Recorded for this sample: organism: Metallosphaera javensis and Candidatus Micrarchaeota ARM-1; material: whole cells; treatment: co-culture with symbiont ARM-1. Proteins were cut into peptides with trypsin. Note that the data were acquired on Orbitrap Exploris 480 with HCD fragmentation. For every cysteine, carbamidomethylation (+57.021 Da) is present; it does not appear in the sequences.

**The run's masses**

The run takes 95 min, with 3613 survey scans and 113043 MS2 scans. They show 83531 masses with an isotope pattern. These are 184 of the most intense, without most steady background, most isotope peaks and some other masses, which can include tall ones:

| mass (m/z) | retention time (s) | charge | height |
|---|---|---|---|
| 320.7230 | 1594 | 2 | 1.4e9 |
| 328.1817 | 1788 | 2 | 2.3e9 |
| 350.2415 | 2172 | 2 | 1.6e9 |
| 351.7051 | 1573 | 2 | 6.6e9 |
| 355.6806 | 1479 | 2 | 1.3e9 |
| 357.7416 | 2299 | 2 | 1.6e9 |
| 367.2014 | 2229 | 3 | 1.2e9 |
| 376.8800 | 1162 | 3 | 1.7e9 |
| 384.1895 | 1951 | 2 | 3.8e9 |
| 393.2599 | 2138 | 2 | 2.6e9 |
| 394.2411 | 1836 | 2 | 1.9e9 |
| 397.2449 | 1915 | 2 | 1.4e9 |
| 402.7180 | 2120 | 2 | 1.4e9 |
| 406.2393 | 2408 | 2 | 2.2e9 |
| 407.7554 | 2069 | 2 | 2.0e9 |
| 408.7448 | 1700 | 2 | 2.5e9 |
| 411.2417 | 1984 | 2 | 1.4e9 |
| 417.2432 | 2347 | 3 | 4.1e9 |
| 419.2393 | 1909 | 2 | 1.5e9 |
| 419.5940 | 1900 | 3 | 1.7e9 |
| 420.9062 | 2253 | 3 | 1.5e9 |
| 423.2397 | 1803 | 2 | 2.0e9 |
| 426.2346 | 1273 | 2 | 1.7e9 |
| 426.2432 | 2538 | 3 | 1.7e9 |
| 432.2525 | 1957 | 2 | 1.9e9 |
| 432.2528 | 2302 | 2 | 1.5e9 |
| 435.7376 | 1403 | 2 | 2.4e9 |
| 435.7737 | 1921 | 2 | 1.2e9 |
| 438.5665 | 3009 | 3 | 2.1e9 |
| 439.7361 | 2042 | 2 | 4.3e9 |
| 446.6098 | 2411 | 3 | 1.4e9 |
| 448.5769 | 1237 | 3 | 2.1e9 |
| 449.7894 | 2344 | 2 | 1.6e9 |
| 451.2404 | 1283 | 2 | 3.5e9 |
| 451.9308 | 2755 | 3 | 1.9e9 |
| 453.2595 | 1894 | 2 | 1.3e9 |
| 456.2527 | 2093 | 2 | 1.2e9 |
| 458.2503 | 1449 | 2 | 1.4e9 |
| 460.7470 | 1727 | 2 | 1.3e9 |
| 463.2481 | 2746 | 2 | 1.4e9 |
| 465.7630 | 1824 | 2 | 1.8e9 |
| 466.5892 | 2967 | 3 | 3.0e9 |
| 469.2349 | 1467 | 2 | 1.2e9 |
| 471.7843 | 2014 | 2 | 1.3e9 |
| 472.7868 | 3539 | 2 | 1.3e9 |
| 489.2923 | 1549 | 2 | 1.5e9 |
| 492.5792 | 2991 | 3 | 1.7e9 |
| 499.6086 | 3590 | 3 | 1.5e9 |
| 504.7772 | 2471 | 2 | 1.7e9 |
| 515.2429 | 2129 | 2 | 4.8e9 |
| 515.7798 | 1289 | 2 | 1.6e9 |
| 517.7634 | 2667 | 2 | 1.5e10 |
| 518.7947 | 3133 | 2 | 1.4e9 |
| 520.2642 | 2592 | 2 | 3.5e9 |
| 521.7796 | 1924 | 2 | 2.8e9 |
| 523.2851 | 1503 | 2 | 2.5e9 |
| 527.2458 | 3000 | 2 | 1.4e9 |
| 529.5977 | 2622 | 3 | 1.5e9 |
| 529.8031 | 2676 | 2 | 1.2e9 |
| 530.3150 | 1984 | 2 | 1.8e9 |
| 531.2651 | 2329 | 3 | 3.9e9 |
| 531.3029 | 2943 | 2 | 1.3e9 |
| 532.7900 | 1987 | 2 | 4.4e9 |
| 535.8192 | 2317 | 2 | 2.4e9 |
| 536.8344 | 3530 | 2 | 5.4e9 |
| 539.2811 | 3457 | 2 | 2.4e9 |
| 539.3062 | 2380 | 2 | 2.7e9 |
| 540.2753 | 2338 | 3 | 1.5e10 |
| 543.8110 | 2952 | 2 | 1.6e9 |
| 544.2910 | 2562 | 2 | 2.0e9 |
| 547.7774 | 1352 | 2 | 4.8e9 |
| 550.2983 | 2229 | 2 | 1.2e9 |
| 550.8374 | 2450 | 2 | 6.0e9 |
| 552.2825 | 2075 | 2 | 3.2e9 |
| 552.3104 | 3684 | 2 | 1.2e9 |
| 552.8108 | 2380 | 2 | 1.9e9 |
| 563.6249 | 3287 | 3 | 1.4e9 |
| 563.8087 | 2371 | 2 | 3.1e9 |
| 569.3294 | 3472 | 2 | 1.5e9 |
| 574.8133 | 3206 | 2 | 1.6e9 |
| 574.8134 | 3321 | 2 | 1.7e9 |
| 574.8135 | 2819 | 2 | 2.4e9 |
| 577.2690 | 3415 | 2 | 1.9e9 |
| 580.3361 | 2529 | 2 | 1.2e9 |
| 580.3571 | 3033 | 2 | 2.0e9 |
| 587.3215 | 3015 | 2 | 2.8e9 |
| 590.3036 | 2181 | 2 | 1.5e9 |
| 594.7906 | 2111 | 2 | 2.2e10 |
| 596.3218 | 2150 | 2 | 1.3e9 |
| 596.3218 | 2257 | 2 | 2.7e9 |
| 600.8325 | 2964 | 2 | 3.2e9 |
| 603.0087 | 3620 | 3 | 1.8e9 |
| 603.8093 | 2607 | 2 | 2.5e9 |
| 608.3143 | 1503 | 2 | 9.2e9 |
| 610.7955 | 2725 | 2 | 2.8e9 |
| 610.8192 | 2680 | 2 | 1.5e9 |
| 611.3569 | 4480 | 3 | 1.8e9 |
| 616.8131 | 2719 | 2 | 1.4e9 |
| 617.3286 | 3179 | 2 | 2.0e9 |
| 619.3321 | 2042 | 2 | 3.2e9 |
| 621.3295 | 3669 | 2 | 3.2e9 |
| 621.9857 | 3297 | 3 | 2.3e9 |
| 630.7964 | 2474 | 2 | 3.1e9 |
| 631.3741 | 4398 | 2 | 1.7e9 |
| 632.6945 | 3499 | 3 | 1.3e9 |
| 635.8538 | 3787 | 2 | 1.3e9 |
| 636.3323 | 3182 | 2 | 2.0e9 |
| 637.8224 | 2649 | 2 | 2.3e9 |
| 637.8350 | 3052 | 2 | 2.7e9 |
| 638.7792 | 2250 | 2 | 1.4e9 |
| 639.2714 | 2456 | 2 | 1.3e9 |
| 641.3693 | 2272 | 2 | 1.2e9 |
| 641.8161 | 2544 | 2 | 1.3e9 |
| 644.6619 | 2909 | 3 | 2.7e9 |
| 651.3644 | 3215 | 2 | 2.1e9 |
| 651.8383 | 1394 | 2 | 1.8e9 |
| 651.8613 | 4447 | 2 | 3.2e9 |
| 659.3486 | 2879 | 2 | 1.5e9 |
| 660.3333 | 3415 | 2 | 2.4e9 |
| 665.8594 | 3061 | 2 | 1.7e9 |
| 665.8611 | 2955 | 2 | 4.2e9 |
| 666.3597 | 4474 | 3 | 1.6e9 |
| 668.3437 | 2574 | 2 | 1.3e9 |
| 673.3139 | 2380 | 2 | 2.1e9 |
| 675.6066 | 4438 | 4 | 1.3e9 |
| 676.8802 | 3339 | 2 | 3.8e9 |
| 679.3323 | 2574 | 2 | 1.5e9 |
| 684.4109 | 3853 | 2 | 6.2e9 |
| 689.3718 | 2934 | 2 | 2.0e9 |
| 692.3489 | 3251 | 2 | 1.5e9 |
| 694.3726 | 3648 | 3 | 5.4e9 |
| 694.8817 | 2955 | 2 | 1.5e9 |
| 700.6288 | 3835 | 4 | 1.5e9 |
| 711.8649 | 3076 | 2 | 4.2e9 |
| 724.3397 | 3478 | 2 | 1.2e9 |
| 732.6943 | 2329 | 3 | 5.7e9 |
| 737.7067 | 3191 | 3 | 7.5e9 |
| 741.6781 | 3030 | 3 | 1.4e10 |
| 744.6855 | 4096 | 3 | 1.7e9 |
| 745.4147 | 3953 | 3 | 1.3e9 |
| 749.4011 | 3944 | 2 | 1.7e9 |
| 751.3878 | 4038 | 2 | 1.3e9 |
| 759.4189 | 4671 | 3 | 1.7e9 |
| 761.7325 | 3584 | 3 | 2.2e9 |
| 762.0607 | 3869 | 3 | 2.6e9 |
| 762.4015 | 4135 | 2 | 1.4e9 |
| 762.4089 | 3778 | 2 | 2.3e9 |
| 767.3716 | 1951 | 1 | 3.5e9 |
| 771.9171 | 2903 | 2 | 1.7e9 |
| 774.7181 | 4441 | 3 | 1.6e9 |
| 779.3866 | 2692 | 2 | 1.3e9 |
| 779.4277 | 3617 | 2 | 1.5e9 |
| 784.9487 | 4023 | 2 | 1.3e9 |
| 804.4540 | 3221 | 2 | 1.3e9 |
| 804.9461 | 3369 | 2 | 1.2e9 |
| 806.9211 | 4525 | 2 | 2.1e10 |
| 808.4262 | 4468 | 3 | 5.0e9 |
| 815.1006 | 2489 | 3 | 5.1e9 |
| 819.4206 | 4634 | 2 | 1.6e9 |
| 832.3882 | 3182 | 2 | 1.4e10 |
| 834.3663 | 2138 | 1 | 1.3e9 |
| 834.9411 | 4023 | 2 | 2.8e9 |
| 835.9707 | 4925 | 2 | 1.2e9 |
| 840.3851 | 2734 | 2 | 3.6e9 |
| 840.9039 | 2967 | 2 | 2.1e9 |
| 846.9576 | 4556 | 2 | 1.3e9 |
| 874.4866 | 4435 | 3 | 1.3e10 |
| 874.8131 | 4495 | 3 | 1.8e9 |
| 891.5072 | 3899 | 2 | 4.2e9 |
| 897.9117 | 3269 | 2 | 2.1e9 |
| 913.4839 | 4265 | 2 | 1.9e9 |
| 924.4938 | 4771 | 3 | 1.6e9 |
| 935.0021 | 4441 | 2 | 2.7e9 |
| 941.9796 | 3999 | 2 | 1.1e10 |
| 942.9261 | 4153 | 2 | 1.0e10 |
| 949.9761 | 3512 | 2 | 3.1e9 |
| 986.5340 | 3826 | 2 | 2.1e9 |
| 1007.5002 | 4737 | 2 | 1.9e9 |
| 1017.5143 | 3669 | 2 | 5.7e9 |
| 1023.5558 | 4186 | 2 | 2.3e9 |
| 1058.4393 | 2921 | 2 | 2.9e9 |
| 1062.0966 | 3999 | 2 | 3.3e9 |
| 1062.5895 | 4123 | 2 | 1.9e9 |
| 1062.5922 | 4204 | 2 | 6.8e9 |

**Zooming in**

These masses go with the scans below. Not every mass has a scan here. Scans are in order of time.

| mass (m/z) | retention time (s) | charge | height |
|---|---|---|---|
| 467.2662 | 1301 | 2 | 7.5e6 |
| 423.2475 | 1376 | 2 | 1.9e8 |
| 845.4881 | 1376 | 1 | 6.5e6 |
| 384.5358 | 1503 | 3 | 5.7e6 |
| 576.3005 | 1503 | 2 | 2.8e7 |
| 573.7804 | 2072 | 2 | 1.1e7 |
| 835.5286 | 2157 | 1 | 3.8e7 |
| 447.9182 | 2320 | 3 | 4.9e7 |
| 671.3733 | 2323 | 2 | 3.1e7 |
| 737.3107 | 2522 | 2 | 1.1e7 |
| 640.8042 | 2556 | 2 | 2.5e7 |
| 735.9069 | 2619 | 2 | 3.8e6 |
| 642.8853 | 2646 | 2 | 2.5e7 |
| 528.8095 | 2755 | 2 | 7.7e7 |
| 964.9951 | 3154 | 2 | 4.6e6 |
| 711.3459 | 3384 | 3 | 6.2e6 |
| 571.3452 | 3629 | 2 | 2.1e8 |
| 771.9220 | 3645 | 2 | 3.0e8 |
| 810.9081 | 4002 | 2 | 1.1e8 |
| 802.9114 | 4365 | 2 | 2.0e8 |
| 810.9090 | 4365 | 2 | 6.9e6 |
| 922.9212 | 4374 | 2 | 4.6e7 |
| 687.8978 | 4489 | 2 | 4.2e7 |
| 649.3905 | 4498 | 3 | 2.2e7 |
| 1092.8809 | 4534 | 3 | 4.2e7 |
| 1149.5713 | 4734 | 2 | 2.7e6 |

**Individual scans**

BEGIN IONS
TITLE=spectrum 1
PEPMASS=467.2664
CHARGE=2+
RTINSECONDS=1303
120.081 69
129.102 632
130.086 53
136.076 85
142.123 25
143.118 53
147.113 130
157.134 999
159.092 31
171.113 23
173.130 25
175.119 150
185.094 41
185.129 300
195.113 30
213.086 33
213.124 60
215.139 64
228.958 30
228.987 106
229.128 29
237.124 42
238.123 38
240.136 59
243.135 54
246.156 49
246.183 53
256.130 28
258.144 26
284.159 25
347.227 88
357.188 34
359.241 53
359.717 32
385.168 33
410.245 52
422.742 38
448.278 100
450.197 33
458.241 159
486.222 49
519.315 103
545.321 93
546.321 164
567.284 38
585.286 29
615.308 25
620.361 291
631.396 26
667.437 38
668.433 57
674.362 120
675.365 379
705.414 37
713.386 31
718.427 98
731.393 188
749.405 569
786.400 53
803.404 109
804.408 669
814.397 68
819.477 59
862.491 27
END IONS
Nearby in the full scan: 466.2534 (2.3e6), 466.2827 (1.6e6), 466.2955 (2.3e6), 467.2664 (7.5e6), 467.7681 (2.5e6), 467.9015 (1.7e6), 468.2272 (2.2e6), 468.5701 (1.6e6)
Best candidate: ALETATTVK (firm, 99%)
Annotation:
129.10 y1-H2O
130.09 y1-NH3
147.11 y1
157.13 a2
185.13 b2
215.14 LE-CO internal
243.14 LE internal
246.18 y2
347.23 y3
422.74 y8-H2O++
448.28 y4
519.32 y5
620.36 y6
731.39 y7-H2O
749.41 y7
862.49 y8

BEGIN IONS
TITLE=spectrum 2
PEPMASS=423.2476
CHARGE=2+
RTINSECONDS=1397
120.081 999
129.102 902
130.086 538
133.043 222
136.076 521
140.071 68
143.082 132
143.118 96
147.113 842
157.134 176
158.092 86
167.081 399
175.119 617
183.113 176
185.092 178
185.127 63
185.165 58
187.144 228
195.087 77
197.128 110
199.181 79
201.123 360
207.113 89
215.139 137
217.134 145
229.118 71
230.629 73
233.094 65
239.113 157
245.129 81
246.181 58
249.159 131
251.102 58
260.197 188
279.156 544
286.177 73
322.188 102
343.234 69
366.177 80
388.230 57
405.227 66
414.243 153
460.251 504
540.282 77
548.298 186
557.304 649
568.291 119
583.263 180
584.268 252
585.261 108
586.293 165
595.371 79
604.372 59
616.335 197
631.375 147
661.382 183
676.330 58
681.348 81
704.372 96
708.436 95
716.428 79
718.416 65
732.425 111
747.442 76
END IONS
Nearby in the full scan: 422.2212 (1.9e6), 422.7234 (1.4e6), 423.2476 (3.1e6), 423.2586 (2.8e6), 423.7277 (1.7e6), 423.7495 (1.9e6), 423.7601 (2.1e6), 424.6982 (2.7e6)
Best candidate: HTLAYLK (good, 90%)
Annotation:
129.10 y1-H2O
130.09 y1-NH3
136.08 immonium Y
147.11 y1
239.11 b2
260.20 y2
286.18 TLA internal
405.23 b4-H2O
414.24 precursor-H2O++
568.29 b5-H2O
586.29 b5
708.44 y6

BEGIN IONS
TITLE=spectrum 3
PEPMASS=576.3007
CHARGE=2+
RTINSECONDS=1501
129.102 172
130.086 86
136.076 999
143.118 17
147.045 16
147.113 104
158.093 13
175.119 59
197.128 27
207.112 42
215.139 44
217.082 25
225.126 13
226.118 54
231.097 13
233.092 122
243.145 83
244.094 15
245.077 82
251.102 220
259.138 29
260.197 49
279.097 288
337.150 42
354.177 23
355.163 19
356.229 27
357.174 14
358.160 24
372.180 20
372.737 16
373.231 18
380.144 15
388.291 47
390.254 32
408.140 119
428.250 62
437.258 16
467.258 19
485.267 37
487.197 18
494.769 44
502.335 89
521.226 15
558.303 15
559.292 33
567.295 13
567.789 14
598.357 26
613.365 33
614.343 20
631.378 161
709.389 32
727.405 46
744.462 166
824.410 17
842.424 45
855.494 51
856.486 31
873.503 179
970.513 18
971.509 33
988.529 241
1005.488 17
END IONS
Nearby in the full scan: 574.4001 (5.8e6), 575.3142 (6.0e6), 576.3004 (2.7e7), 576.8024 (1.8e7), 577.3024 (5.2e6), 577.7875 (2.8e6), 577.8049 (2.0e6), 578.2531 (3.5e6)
Best candidate: YDELENKLK (firm, 99%)
Annotation:
129.10 y1-H2O
130.09 y1-NH3
136.08 immonium Y
147.11 y1
217.08 DE-CO internal
243.15 NK internal
244.09 EN internal
245.08 DE internal
251.10 a2
260.20 y2
279.10 b2
356.23 NKL internal
358.16 DEL internal
372.74 y6++
380.14 a3
388.29 y3
408.14 b3
428.25 y7-H2O++
437.26 y7++
494.77 y8++
502.34 y4
521.23 b4
567.30 precursor-H2O++
567.79 precursor-NH3++
613.37 y5-H2O
631.38 y5
744.46 y6
855.49 y7-H2O
856.49 y7-NH3
873.50 y7
970.51 y8-H2O
971.51 y8-NH3
988.53 y8
1005.49 b8

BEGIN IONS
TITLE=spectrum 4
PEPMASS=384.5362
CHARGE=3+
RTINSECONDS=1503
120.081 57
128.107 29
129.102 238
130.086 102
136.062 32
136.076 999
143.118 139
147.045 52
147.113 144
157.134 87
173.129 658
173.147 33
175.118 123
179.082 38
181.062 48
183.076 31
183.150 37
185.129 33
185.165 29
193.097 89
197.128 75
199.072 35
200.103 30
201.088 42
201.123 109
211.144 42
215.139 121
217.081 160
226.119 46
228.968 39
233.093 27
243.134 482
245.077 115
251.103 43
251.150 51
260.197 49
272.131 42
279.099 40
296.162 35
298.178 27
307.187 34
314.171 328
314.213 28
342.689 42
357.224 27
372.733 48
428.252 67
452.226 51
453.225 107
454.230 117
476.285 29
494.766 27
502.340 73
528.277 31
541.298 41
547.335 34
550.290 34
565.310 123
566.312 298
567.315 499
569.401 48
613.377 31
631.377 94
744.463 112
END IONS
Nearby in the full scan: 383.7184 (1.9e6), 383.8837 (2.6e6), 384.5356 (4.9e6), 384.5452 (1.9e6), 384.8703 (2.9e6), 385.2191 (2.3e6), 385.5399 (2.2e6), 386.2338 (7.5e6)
Same neutral mass as scan 3, at another charge and at about the same time. Recurring here: that scan's b2, y1, y2, y4, y5, y6, y6++ and y8++.
Best candidate: YDELENKLK (firm, 99%)
Annotation:
129.10 y1-H2O
130.09 y1-NH3
136.08 immonium Y
147.11 y1
251.10 a2
260.20 y2
279.10 b2
307.19 y5-H2O++
372.73 y6++
428.25 y7-H2O++
494.77 y8++
502.34 y4
613.38 y5-H2O
631.38 y5
744.46 y6

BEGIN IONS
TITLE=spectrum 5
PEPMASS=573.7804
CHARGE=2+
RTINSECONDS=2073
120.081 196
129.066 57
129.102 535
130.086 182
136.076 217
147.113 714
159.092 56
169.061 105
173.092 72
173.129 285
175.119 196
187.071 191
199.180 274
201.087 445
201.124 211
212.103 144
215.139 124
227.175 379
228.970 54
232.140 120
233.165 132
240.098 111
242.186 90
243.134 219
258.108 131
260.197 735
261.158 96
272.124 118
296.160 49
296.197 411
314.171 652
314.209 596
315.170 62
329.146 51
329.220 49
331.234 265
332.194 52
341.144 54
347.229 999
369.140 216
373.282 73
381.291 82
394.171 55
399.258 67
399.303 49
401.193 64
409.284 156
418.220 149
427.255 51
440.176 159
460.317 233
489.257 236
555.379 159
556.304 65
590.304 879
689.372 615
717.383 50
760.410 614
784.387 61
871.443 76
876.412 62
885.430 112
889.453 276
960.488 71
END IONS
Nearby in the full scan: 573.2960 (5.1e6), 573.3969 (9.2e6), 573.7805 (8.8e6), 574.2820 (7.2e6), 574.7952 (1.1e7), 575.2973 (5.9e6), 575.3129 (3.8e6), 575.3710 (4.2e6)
Best candidate: EGAEAVTAWGR (firm, 99%)
Annotation:
159.09 immonium W
169.06 b2-H2O
175.12 y1
187.07 b2
232.14 y2
240.10 b3-H2O
258.11 b3
272.12 AEA internal
329.15 GAEA internal
369.14 b4-H2O
401.19 y3-NH3
418.22 y3
440.18 b5-H2O
489.26 y4
590.30 y5
689.37 y6
760.41 y7
871.44 y8-H2O
889.45 y8
960.49 y9

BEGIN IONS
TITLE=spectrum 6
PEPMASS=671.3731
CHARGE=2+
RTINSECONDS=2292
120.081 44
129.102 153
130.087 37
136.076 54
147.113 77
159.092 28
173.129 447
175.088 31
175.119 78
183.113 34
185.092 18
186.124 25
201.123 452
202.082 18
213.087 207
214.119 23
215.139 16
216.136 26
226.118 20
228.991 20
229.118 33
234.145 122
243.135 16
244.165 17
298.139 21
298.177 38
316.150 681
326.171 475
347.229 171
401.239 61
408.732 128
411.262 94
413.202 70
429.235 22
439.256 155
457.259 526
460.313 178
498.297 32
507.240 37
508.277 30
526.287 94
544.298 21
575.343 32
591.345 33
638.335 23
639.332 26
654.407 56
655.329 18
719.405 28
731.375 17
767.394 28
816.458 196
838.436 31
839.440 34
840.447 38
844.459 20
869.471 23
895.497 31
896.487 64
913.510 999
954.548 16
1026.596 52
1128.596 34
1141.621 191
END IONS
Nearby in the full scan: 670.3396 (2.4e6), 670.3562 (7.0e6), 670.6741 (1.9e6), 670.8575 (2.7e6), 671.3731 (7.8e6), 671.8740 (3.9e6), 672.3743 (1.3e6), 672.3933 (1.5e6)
Best candidate: TVDIPPQTTITR (firm, 99%)
Annotation:
173.13 a2
175.12 y1
183.11 b2-H2O
201.12 b2
215.14 TI internal
226.12 PQ internal
229.12 DI internal
298.14 b3-H2O
316.15 b3
326.17 DIP internal
401.24 a4
408.73 y7++
429.24 b4
457.26 y8++
508.28 b5-H2O
526.29 b5
591.35 y5
719.41 y6
816.46 y7
895.50 y8-H2O
896.49 y8-NH3
913.51 y8
1026.60 y9
1141.62 y10

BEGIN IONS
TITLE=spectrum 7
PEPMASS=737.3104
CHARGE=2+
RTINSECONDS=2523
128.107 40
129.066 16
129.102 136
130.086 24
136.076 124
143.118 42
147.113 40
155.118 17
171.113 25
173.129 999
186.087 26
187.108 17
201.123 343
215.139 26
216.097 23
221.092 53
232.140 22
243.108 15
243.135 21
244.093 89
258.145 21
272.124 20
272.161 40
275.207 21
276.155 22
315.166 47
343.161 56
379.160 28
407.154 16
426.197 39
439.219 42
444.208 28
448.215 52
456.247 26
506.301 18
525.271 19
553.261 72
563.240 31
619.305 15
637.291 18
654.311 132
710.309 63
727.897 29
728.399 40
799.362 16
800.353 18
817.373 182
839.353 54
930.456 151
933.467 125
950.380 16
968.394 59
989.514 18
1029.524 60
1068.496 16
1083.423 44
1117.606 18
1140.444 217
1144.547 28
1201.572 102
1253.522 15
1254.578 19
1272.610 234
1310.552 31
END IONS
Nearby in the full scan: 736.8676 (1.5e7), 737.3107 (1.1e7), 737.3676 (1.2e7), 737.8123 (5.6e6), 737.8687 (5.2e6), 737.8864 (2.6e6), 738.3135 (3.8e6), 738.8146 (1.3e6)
Best candidate: YGIGDEEFDSEGR (firm, 99%)
Annotation:
136.08 immonium Y
221.09 b2
232.14 y2
448.22 y4
563.24 y5
710.31 y6
839.35 y7
950.38 y8-H2O
968.39 y8
1083.42 y9
1140.44 y10
1253.52 y11
1310.55 y12

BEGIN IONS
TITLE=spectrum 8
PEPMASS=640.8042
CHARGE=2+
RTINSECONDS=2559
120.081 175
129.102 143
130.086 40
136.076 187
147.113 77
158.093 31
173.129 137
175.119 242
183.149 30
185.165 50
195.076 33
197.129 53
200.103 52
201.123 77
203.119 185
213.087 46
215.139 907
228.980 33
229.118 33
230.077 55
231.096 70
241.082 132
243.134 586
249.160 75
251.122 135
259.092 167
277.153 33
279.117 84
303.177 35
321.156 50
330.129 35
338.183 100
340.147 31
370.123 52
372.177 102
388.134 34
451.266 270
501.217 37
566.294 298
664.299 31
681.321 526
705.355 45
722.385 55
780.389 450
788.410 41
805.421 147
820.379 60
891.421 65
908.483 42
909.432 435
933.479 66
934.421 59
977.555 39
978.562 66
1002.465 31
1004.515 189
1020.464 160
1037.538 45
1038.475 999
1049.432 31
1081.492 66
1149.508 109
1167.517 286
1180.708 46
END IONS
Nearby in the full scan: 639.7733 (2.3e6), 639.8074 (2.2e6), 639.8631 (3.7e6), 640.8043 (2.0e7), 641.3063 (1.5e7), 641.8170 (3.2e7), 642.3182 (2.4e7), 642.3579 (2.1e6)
Best candidate: LEEEVDDLYR (firm, 99%)
Annotation:
136.08 immonium Y
158.09 y1-NH3
175.12 y1
201.12 EV-CO internal
215.14 a2
229.12 EV internal
231.10 EE-CO internal
241.08 EE-H2O internal
243.13 b2
249.16 LY-CO internal
259.09 EE internal
277.15 LY internal
321.16 y2-NH3
330.13 VDD internal
338.18 y2
370.12 EEE-H2O internal
372.18 b3
388.13 EEE internal
451.27 y3
501.22 b4
566.29 y4
664.30 y5-NH3
681.32 y5
780.39 y6
891.42 y7-H2O
909.43 y7
1020.46 y8-H2O
1038.48 y8
1149.51 y9-H2O
1167.52 y9

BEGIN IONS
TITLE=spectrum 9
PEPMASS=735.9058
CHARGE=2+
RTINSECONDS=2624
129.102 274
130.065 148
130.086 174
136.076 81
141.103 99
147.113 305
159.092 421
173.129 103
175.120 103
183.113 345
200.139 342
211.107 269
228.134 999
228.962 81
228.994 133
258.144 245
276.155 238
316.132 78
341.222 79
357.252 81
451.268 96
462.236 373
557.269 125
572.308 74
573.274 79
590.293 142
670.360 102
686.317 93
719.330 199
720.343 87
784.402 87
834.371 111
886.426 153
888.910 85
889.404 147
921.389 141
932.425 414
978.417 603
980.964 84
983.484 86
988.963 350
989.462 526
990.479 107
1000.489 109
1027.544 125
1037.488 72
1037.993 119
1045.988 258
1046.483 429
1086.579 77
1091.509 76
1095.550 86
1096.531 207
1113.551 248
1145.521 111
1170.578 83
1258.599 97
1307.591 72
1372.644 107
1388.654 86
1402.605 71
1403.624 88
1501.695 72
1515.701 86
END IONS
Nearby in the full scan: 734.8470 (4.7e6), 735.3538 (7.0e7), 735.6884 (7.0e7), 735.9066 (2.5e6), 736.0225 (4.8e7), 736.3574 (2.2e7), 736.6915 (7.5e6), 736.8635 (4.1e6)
Best candidate: no confident match
Several fragments fit a peptide of similar m/z: INLSTRPDESIGSDEQWEK (3+, m/z 735.35): y1 147.11, b2 228.13, y2 276.16, y3 462.24, y4 590.29, y7 921.39, y8 978.42, b10 1113.55

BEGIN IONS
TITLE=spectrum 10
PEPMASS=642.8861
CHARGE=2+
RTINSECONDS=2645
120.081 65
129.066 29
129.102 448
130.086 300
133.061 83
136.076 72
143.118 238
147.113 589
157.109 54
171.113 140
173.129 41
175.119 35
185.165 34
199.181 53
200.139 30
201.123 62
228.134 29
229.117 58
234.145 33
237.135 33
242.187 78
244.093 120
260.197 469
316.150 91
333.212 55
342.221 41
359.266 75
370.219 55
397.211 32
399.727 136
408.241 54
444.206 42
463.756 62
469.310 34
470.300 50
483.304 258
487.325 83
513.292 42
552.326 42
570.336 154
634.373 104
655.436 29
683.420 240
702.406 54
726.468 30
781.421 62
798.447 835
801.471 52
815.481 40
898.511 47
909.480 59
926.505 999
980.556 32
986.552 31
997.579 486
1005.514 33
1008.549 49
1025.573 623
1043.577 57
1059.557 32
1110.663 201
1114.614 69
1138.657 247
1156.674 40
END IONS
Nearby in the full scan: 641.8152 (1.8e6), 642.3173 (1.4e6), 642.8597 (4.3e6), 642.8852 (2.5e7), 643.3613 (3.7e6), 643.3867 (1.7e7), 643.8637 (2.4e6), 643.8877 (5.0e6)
Best candidate: no peptide assigned

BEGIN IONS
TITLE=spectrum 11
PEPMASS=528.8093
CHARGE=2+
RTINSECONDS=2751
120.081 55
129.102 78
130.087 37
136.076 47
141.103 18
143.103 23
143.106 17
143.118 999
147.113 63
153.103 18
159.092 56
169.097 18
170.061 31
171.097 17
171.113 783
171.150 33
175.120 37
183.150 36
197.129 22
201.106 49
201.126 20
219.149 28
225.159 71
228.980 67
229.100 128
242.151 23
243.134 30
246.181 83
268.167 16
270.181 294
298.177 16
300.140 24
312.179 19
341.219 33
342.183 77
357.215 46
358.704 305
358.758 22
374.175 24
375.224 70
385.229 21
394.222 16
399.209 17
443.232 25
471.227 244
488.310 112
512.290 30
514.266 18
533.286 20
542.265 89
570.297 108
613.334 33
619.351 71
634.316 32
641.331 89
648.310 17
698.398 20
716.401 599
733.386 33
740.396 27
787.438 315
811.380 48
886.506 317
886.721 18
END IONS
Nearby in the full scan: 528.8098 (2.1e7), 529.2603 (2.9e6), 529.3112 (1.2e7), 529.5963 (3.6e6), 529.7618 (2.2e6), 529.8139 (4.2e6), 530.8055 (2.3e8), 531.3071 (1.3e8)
Best candidate: AVVAPMLEVK (firm, 99%)
Annotation:
129.10 y1-H2O
130.09 y1-NH3
141.10 AP-CO internal
143.12 a2
147.11 y1
153.10 b2-H2O
169.10 AP internal
171.11 b2
201.11 PM-CO internal
229.10 PM internal
243.13 LE internal
246.18 y2
268.17 VAP internal
270.18 b3
300.14 APM internal
341.22 b4
342.18 PML internal
357.22 y3-H2O
358.70 y6++
374.18 MLE internal
375.22 y3
394.22 y7++
399.21 VAPM internal
471.23 PMLE internal
488.31 y4
570.30 PMLEV internal
619.35 y5
698.40 y6-H2O
716.40 y6
787.44 y7
886.51 y8

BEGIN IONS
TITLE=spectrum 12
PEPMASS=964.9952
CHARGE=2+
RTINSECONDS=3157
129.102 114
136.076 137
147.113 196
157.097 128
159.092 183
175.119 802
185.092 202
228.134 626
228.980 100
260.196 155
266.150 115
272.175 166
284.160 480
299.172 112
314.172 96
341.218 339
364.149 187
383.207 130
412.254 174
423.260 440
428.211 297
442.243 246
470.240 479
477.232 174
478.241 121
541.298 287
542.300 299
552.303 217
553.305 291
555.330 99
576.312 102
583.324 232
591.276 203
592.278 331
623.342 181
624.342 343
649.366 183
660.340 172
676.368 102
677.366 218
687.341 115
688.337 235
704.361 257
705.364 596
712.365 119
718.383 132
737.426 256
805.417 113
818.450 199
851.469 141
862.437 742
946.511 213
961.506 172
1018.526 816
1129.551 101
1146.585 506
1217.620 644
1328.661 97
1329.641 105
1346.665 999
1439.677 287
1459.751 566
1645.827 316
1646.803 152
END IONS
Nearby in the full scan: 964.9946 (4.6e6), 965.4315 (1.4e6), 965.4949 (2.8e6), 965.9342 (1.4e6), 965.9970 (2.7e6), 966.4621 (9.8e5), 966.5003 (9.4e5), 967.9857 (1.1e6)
Best candidate: SPVWIEAQGVGSGTANLSR (firm, 99%)
Annotation:
157.10 a2
159.09 immonium W
175.12 y1
185.09 b2
228.13 NL internal
266.15 b3-H2O
284.16 b3
299.17 ANL internal
314.17 IEA internal
383.21 PVW internal
442.24 a4
470.24 b4
542.30 y5-H2O
555.33 a5
583.32 b5
712.37 b6
718.38 y7
805.42 y8
862.44 y9
961.51 y10
1018.53 y11
1129.55 y12-NH3
1146.59 y12
1217.62 y13
1328.66 y14-H2O
1329.64 y14-NH3
1346.67 y14
1459.75 y15
1645.83 y16

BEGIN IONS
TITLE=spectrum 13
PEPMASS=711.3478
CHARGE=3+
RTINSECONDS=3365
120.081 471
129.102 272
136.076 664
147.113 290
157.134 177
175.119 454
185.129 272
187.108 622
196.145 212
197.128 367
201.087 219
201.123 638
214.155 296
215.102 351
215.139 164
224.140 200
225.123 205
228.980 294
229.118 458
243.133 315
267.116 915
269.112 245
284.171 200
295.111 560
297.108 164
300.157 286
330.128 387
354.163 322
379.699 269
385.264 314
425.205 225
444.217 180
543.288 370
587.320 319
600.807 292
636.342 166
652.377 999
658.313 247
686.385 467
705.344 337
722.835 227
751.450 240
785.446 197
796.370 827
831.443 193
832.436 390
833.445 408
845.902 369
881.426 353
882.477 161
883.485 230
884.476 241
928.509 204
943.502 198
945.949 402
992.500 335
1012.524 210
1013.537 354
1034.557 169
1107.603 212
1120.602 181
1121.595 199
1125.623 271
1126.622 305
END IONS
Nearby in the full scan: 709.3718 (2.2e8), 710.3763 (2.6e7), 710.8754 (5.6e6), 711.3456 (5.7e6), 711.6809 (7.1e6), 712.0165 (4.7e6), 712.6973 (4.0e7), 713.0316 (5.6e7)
Best candidate: QLEAVFEDDLVDSARPGDR (firm, 99%)
Annotation:
120.08 immonium F
175.12 y1
214.16 a2
224.14 b2-H2O
225.12 b2-NH3
300.16 EAV internal
354.16 b3-NH3
379.70 y7++
425.21 b4-NH3
444.22 y4
543.29 y10++
600.81 y11++
658.31 y12++
705.34 precursor-H2O+++
722.84 y13++
796.37 y14++
845.90 y15++
881.43 y16++
945.95 y17++

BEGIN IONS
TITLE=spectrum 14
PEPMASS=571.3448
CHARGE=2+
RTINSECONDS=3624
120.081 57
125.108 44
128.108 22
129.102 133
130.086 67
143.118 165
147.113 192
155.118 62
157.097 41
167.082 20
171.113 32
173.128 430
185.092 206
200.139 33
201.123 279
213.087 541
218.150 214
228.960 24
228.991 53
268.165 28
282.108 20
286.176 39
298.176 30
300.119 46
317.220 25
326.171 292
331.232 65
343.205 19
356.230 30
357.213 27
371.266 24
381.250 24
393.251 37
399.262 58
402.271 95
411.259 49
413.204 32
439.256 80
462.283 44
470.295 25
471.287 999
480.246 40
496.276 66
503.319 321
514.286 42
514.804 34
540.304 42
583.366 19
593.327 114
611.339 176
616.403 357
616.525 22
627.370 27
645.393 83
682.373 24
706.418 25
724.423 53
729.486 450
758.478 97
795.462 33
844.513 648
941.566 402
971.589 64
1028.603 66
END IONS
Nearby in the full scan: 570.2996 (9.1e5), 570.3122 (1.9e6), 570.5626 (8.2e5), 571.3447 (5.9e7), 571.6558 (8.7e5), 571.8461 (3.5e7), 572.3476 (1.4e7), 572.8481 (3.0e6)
Best candidate: LSPDLLTAIAK (firm, 99%)
Annotation:
129.10 y1-H2O
130.09 y1-NH3
147.11 y1
157.10 SP-CO internal
167.08 SP-H2O internal
173.13 a2
185.09 SP internal
200.14 y2-H2O
201.12 b2
213.09 PD internal
218.15 y2
268.17 LTA-H2O internal
282.11 SPD-H2O internal
286.18 LTA internal
298.18 b3
300.12 SPD internal
326.17 PDL internal
331.23 y3
357.21 TAIA internal
399.26 LLTA internal
402.27 y4
413.20 b4
439.26 PDLL internal
462.28 y9-H2O++
471.29 y9++
503.32 y5
514.80 y10++
540.30 PDLLT internal
611.34 PDLLTA internal
616.40 y6
729.49 y7
844.51 y8
941.57 y9
1028.60 y10

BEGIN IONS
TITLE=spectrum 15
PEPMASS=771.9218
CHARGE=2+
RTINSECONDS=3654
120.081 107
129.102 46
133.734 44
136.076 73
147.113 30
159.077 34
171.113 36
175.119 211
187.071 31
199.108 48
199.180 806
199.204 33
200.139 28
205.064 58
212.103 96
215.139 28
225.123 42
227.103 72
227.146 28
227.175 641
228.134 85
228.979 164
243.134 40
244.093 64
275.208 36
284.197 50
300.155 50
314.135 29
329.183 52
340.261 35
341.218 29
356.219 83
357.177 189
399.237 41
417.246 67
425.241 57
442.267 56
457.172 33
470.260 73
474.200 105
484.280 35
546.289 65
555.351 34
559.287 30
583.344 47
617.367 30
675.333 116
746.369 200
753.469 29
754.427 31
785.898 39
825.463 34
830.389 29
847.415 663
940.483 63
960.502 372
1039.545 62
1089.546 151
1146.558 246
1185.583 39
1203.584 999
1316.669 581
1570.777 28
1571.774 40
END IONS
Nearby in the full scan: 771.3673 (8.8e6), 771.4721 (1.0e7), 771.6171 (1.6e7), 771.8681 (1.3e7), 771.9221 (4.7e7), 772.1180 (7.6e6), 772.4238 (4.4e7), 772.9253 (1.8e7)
Best candidate: LLLGGEITAEELER (firm, 99%)
Annotation:
159.08 GE-CO internal
171.11 LG internal
175.12 y1
187.07 GE internal
199.18 a2
215.14 IT internal
225.12 EI-H2O internal
227.18 b2
228.13 LGG internal
243.13 EI internal
244.09 GGE internal
284.20 LLG internal
300.16 GEI internal
340.26 b3
341.22 LLGG internal
357.18 LGGE internal
399.24 y3-H2O
417.25 y3
546.29 y4
555.35 a6
583.34 b6
675.33 y5
746.37 y6
830.39 y7-NH3
847.42 y7
960.50 y8
1089.55 y9
1146.56 y10
1185.58 y11-H2O
1203.58 y11
1316.67 y12

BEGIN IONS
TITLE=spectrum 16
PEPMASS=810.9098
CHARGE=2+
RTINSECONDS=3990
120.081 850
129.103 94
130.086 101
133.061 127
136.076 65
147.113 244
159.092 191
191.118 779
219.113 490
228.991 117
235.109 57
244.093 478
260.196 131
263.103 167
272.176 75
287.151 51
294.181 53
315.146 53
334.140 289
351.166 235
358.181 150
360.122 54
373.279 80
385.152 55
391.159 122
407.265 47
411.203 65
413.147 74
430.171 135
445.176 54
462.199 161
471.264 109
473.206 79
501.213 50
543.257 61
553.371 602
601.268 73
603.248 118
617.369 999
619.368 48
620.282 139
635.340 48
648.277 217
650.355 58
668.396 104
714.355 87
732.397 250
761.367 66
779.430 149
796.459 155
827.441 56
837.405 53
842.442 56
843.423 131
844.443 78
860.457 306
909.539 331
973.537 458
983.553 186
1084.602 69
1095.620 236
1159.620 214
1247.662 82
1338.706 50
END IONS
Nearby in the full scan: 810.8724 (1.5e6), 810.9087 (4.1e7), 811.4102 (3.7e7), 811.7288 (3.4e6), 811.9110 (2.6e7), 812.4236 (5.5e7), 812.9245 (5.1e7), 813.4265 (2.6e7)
Best candidate: AFDQWLQDPM(ox)IIK (firm, 99%)
Annotation:
120.08 immonium F
129.10 y1-H2O
130.09 y1-NH3
147.11 y1
159.09 immonium W
191.12 a2
219.11 b2
235.11 FD-CO internal
244.09 DQ internal
260.20 y2
263.10 FD internal
287.15 QW-CO internal
315.15 QW internal
334.14 b3
358.18 PM(ox)I internal
360.12 DPM(ox) internal
373.28 y3
391.16 FDQ internal
430.17 DQW internal
445.18 b4-NH3
462.20 b4
471.26 PM(ox)II internal
473.21 DPM(ox)I internal
543.26 DQWL internal
553.37 y5-CH4SO
617.37 y5
620.28 a5
635.34 y10-H2O++
648.28 b5
668.40 y6-CH4SO
732.40 y6
761.37 b6
796.46 y7-CH4SO
842.44 y7-H2O
843.42 y7-NH3
860.46 y7
909.54 y8-CH4SO
973.54 y8
1095.62 y9-CH4SO
1159.62 y9
1338.71 y11-CH4SO

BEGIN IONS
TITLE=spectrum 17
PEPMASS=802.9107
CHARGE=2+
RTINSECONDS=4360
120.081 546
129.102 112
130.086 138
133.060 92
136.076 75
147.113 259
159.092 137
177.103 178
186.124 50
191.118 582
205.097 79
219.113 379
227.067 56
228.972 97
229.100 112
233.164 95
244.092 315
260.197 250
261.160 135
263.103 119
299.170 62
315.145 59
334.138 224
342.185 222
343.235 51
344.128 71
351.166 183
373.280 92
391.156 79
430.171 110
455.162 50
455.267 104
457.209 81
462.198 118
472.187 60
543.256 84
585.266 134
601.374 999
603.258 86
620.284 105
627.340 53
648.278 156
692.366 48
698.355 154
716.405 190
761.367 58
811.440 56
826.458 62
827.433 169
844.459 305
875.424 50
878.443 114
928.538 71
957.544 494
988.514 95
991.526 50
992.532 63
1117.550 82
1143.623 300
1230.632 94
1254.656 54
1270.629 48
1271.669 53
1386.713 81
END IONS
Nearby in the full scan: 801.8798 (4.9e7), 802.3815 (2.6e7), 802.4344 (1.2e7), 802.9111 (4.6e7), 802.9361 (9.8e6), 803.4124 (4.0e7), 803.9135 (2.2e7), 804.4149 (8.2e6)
Against scan 16, this peptide measures about 16.00 Da lighter. The peaks in common include that scan's b2, b3, b4, b5, b6, y1, y2 and y3. Moved by the same mass: that scan's y5 to 601.37, y6 to 716.41, y7 to 844.46, y8 to 957.54, y9 to 1143.62.
Best candidate: AFDQWLQDPMIIK (firm, 99%)
Annotation:
120.08 immonium F
129.10 y1-H2O
130.09 y1-NH3
147.11 y1
159.09 immonium W
191.12 a2
219.11 b2
229.10 PM internal
244.09 DQ internal
260.20 y2
263.10 FD internal
315.15 QW internal
334.14 b3
342.19 PMI internal
344.13 DPM internal
373.28 y3
430.17 DQW internal
455.27 PMII internal
457.21 DPMI internal
462.20 b4
472.19 QDPM internal
543.26 DQWL internal
601.37 y5
620.28 a5
627.34 y10-H2O++
648.28 b5
716.41 y6
761.37 b6
827.43 y7-NH3
844.46 y7
957.54 y8
1143.62 y9
1254.66 y10-NH3
1386.71 y11

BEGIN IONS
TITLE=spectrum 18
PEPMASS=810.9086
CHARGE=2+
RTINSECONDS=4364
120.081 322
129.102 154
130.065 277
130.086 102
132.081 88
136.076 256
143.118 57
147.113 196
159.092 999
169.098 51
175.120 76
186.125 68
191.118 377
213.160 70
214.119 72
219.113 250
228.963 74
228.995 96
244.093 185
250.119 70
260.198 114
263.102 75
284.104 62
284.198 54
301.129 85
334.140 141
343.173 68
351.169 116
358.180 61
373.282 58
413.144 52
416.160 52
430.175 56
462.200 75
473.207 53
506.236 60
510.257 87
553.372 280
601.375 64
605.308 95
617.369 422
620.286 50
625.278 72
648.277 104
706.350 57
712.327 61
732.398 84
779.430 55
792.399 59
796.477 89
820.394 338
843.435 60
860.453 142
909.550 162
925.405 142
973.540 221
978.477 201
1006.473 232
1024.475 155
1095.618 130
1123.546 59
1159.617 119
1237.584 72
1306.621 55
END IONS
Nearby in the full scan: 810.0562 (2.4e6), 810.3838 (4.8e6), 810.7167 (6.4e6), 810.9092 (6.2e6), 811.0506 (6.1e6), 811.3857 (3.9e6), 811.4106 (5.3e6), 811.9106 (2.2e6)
Same precursor as scan 16, but 6 min later. Recurring here: that scan's y1, y2, y3, y5, y6, y7, y8 and y9.
Best candidate: AFDQWLQDPM(ox)IIK (firm, 99%)
Annotation:
120.08 immonium F
129.10 y1-H2O
130.09 y1-NH3
147.11 y1
159.09 immonium W
191.12 a2
219.11 b2
244.09 DQ internal
260.20 y2
263.10 FD internal
334.14 b3
358.18 PM(ox)I internal
373.28 y3
430.18 DQW internal
462.20 b4
473.21 DPM(ox)I internal
553.37 y5-CH4SO
617.37 y5
620.29 a5
648.28 b5
732.40 y6
843.44 y7-NH3
860.45 y7
973.54 y8
1095.62 y9-CH4SO
1159.62 y9
Apparently also in the isolation window: RADYVTNWWNVVNWDYAEK (3+, m/z 810.38): b3 343.17, b4 506.24, y4 510.26, b5 605.31, b6 706.35, b7 820.39, y7 925.41, b8 1006.47, y8 1024.48, y9 1123.55, y10 1237.58

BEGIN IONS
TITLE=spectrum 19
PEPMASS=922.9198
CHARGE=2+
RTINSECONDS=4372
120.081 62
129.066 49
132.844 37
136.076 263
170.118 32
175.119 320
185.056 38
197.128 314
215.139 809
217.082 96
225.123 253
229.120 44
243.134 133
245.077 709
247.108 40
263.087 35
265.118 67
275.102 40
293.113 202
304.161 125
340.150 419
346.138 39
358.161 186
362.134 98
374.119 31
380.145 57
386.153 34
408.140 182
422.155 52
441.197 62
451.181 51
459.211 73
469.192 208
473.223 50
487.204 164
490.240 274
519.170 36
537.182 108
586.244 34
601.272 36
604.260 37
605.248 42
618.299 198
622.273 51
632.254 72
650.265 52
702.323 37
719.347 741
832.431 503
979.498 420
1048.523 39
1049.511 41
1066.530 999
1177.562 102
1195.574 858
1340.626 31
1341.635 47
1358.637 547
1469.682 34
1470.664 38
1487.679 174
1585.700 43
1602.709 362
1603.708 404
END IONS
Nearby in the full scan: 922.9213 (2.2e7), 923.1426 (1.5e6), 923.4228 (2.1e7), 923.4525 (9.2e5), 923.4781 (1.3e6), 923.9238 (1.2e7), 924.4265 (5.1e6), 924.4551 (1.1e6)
Best candidate: none found

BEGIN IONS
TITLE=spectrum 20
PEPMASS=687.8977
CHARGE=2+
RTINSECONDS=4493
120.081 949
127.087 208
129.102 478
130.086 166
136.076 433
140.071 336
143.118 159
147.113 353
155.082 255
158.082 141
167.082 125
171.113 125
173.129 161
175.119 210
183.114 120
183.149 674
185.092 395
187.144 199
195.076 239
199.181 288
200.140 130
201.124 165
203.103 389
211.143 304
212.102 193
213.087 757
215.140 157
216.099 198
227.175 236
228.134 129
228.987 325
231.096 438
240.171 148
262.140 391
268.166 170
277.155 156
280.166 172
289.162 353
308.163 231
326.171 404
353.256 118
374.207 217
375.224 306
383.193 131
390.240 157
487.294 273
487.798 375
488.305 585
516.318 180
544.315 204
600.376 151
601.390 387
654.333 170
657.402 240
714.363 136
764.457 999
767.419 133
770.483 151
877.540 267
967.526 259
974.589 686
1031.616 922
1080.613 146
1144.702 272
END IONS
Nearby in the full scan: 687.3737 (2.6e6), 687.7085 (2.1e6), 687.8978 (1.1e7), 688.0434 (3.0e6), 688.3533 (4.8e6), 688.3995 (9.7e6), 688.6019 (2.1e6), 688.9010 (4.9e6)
Best candidate: ETLGPIYLLLDK (firm, 99%)
Annotation:
127.09 GP-CO internal
129.10 y1-H2O
130.09 y1-NH3
136.08 immonium Y
143.12 LG-CO internal
147.11 y1
155.08 GP internal
171.11 LG internal
183.15 PI-CO internal
187.14 TL-CO internal
199.18 LL-CO internal
203.10 a2
211.14 PI internal
213.09 b2-H2O
215.14 TL internal
227.18 LL internal
231.10 b2
262.14 y2
268.17 LGP internal
277.16 IY internal
326.17 b3-H2O
374.21 PIY internal
375.22 y3
383.19 b4-H2O
390.24 IYL internal
487.29 PIYL internal
487.80 y8++
488.31 y4
516.32 y9++
600.38 PIYLL internal
601.39 y5
764.46 y6
877.54 y7
974.59 y8
1031.62 y9
1144.70 y10

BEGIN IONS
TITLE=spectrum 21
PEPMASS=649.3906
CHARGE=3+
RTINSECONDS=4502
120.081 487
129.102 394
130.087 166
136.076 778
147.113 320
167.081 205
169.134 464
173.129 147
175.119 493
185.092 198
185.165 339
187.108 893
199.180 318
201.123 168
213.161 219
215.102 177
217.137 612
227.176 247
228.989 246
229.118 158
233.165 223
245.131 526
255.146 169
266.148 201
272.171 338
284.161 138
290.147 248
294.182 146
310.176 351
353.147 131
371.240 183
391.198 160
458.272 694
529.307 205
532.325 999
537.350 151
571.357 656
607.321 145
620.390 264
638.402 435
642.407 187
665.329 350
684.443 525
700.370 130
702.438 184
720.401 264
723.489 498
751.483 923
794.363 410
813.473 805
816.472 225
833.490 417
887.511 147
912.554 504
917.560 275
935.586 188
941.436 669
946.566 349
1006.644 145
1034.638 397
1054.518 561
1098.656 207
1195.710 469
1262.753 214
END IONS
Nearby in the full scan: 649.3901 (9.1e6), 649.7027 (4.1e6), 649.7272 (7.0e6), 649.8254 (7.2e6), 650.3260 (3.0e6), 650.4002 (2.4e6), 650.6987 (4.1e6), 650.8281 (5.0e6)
Best candidate: LLQDHILLLANGIPFLR (firm, 99%)
Annotation:
120.08 immonium F
175.12 y1
199.18 a2
227.18 b2
532.33 y4
607.32 b5
702.44 y6
720.40 b6
816.47 y7
833.49 b7
887.51 y8
946.57 b8

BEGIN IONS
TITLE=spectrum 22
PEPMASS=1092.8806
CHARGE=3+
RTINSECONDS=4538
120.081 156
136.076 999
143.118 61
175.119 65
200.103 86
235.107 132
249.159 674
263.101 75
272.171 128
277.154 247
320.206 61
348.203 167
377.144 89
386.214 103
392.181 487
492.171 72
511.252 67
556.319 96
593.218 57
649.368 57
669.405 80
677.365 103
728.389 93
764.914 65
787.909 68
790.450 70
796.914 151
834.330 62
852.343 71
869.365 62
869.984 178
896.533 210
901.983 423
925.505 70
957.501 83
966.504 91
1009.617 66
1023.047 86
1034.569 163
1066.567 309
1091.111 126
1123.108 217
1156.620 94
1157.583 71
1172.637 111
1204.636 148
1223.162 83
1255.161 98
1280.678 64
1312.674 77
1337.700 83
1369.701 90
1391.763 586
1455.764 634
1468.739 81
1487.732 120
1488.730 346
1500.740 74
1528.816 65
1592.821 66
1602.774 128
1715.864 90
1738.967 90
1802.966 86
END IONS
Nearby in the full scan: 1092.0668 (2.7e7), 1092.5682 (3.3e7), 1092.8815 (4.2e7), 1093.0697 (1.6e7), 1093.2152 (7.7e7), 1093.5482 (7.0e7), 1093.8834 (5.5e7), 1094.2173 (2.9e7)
Best candidate: YLDFNDTYLSLEPLHPSDM(ox)IGGLLAVNPR (firm, 99%)
Annotation:
120.08 immonium F
136.08 immonium Y
175.12 y1
235.11 DF-CO internal
249.16 a2
263.10 DF internal
272.17 y2
277.15 b2
348.20 PLH internal
377.14 DFN internal
386.21 y3
392.18 b3
492.17 DFND internal
556.32 y5
669.41 y6
728.39 y14++
764.91 y15-CH4SO++
787.91 y15-H2O++
796.91 y15++
852.34 b7-NH3
869.37 b7
869.98 y17-CH4SO++
896.53 y9
901.98 y17++
957.50 y18-H2O++
966.50 y18++
1009.62 y10
1023.05 y19++
1034.57 y20-CH4SO++
1066.57 y20++
1091.11 y21-CH4SO++
1123.11 y21++
1172.64 y22-CH4SO++
1204.64 y22++
1223.16 y23-CH4SO++
1255.16 y23++
1280.68 y24-CH4SO++
1312.67 y24++
1337.70 y25-CH4SO++
1369.70 y25++
1391.76 y14-CH4SO
1455.76 y14
1468.74 y27-CH4SO++
1500.74 y27++
1528.82 y15-CH4SO
1592.82 y15
1738.97 y17-CH4SO
1802.97 y17

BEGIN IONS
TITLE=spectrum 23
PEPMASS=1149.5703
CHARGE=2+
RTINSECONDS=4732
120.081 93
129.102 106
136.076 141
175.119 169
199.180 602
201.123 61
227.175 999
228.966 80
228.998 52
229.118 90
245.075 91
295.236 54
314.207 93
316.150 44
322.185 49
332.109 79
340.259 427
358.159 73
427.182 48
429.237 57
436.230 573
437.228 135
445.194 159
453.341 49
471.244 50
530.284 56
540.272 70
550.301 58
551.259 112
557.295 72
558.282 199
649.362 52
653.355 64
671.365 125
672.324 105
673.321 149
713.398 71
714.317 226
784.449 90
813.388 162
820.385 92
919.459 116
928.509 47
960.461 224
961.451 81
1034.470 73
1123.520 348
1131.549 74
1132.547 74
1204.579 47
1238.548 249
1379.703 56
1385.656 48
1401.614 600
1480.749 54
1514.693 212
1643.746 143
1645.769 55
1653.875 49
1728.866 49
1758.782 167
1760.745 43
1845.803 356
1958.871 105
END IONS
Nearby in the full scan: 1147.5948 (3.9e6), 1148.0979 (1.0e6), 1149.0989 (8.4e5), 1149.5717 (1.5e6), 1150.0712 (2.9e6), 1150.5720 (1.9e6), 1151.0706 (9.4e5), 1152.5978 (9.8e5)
Best candidate: LILLSDEIYDYFVYDGGFR (firm, 99%)
Annotation:
120.08 immonium F
136.08 immonium Y
175.12 y1
199.18 a2
201.12 LS internal
227.18 b2
245.08 DE internal
314.21 LLS internal
316.15 LSD internal
322.19 y2
332.11 SDE internal
340.26 b3
358.16 DEI internal
429.24 LLSD internal
436.23 y4
445.19 LSDE internal
453.34 b4
551.26 y5
714.32 y6
784.45 b7
813.39 y7
960.46 y8
1123.52 y9
1238.55 y10
1401.61 y11
1514.69 y12
1643.75 y13
1758.78 y14
1845.80 y15
1958.87 y16

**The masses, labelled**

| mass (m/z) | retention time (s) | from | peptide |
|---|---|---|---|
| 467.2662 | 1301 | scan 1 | ALETATTVK |
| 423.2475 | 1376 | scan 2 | HTLAYLK |
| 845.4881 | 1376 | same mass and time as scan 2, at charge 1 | HTLAYLK |
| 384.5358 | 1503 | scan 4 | YDELENKLK |
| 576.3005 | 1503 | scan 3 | YDELENKLK |
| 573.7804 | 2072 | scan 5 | EGAEAVTAWGR |
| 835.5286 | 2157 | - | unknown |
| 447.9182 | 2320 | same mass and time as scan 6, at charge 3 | TVDIPPQTTITR |
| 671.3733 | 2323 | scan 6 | TVDIPPQTTITR |
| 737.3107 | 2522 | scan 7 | YGIGDEEFDSEGR |
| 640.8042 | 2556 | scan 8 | LEEEVDDLYR |
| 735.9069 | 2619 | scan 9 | unknown |
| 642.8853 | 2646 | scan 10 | unknown |
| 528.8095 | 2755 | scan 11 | AVVAPMLEVK |
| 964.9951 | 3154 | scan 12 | SPVWIEAQGVGSGTANLSR |
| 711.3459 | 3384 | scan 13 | QLEAVFEDDLVDSARPGDR |
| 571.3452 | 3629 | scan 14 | LSPDLLTAIAK |
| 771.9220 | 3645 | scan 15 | LLLGGEITAEELER |
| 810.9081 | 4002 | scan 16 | AFDQWLQDPM(ox)IIK |
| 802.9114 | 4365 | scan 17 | AFDQWLQDPMIIK |
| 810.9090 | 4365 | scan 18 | AFDQWLQDPM(ox)IIK |
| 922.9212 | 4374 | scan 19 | unknown |
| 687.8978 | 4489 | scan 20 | ETLGPIYLLLDK |
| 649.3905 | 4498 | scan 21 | LLQDHILLLANGIPFLR |
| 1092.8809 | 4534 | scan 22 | YLDFNDTYLSLEPLHPSDM(ox)IGGLLAVNPR |
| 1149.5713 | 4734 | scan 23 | LILLSDEIYDYFVYDGGFR |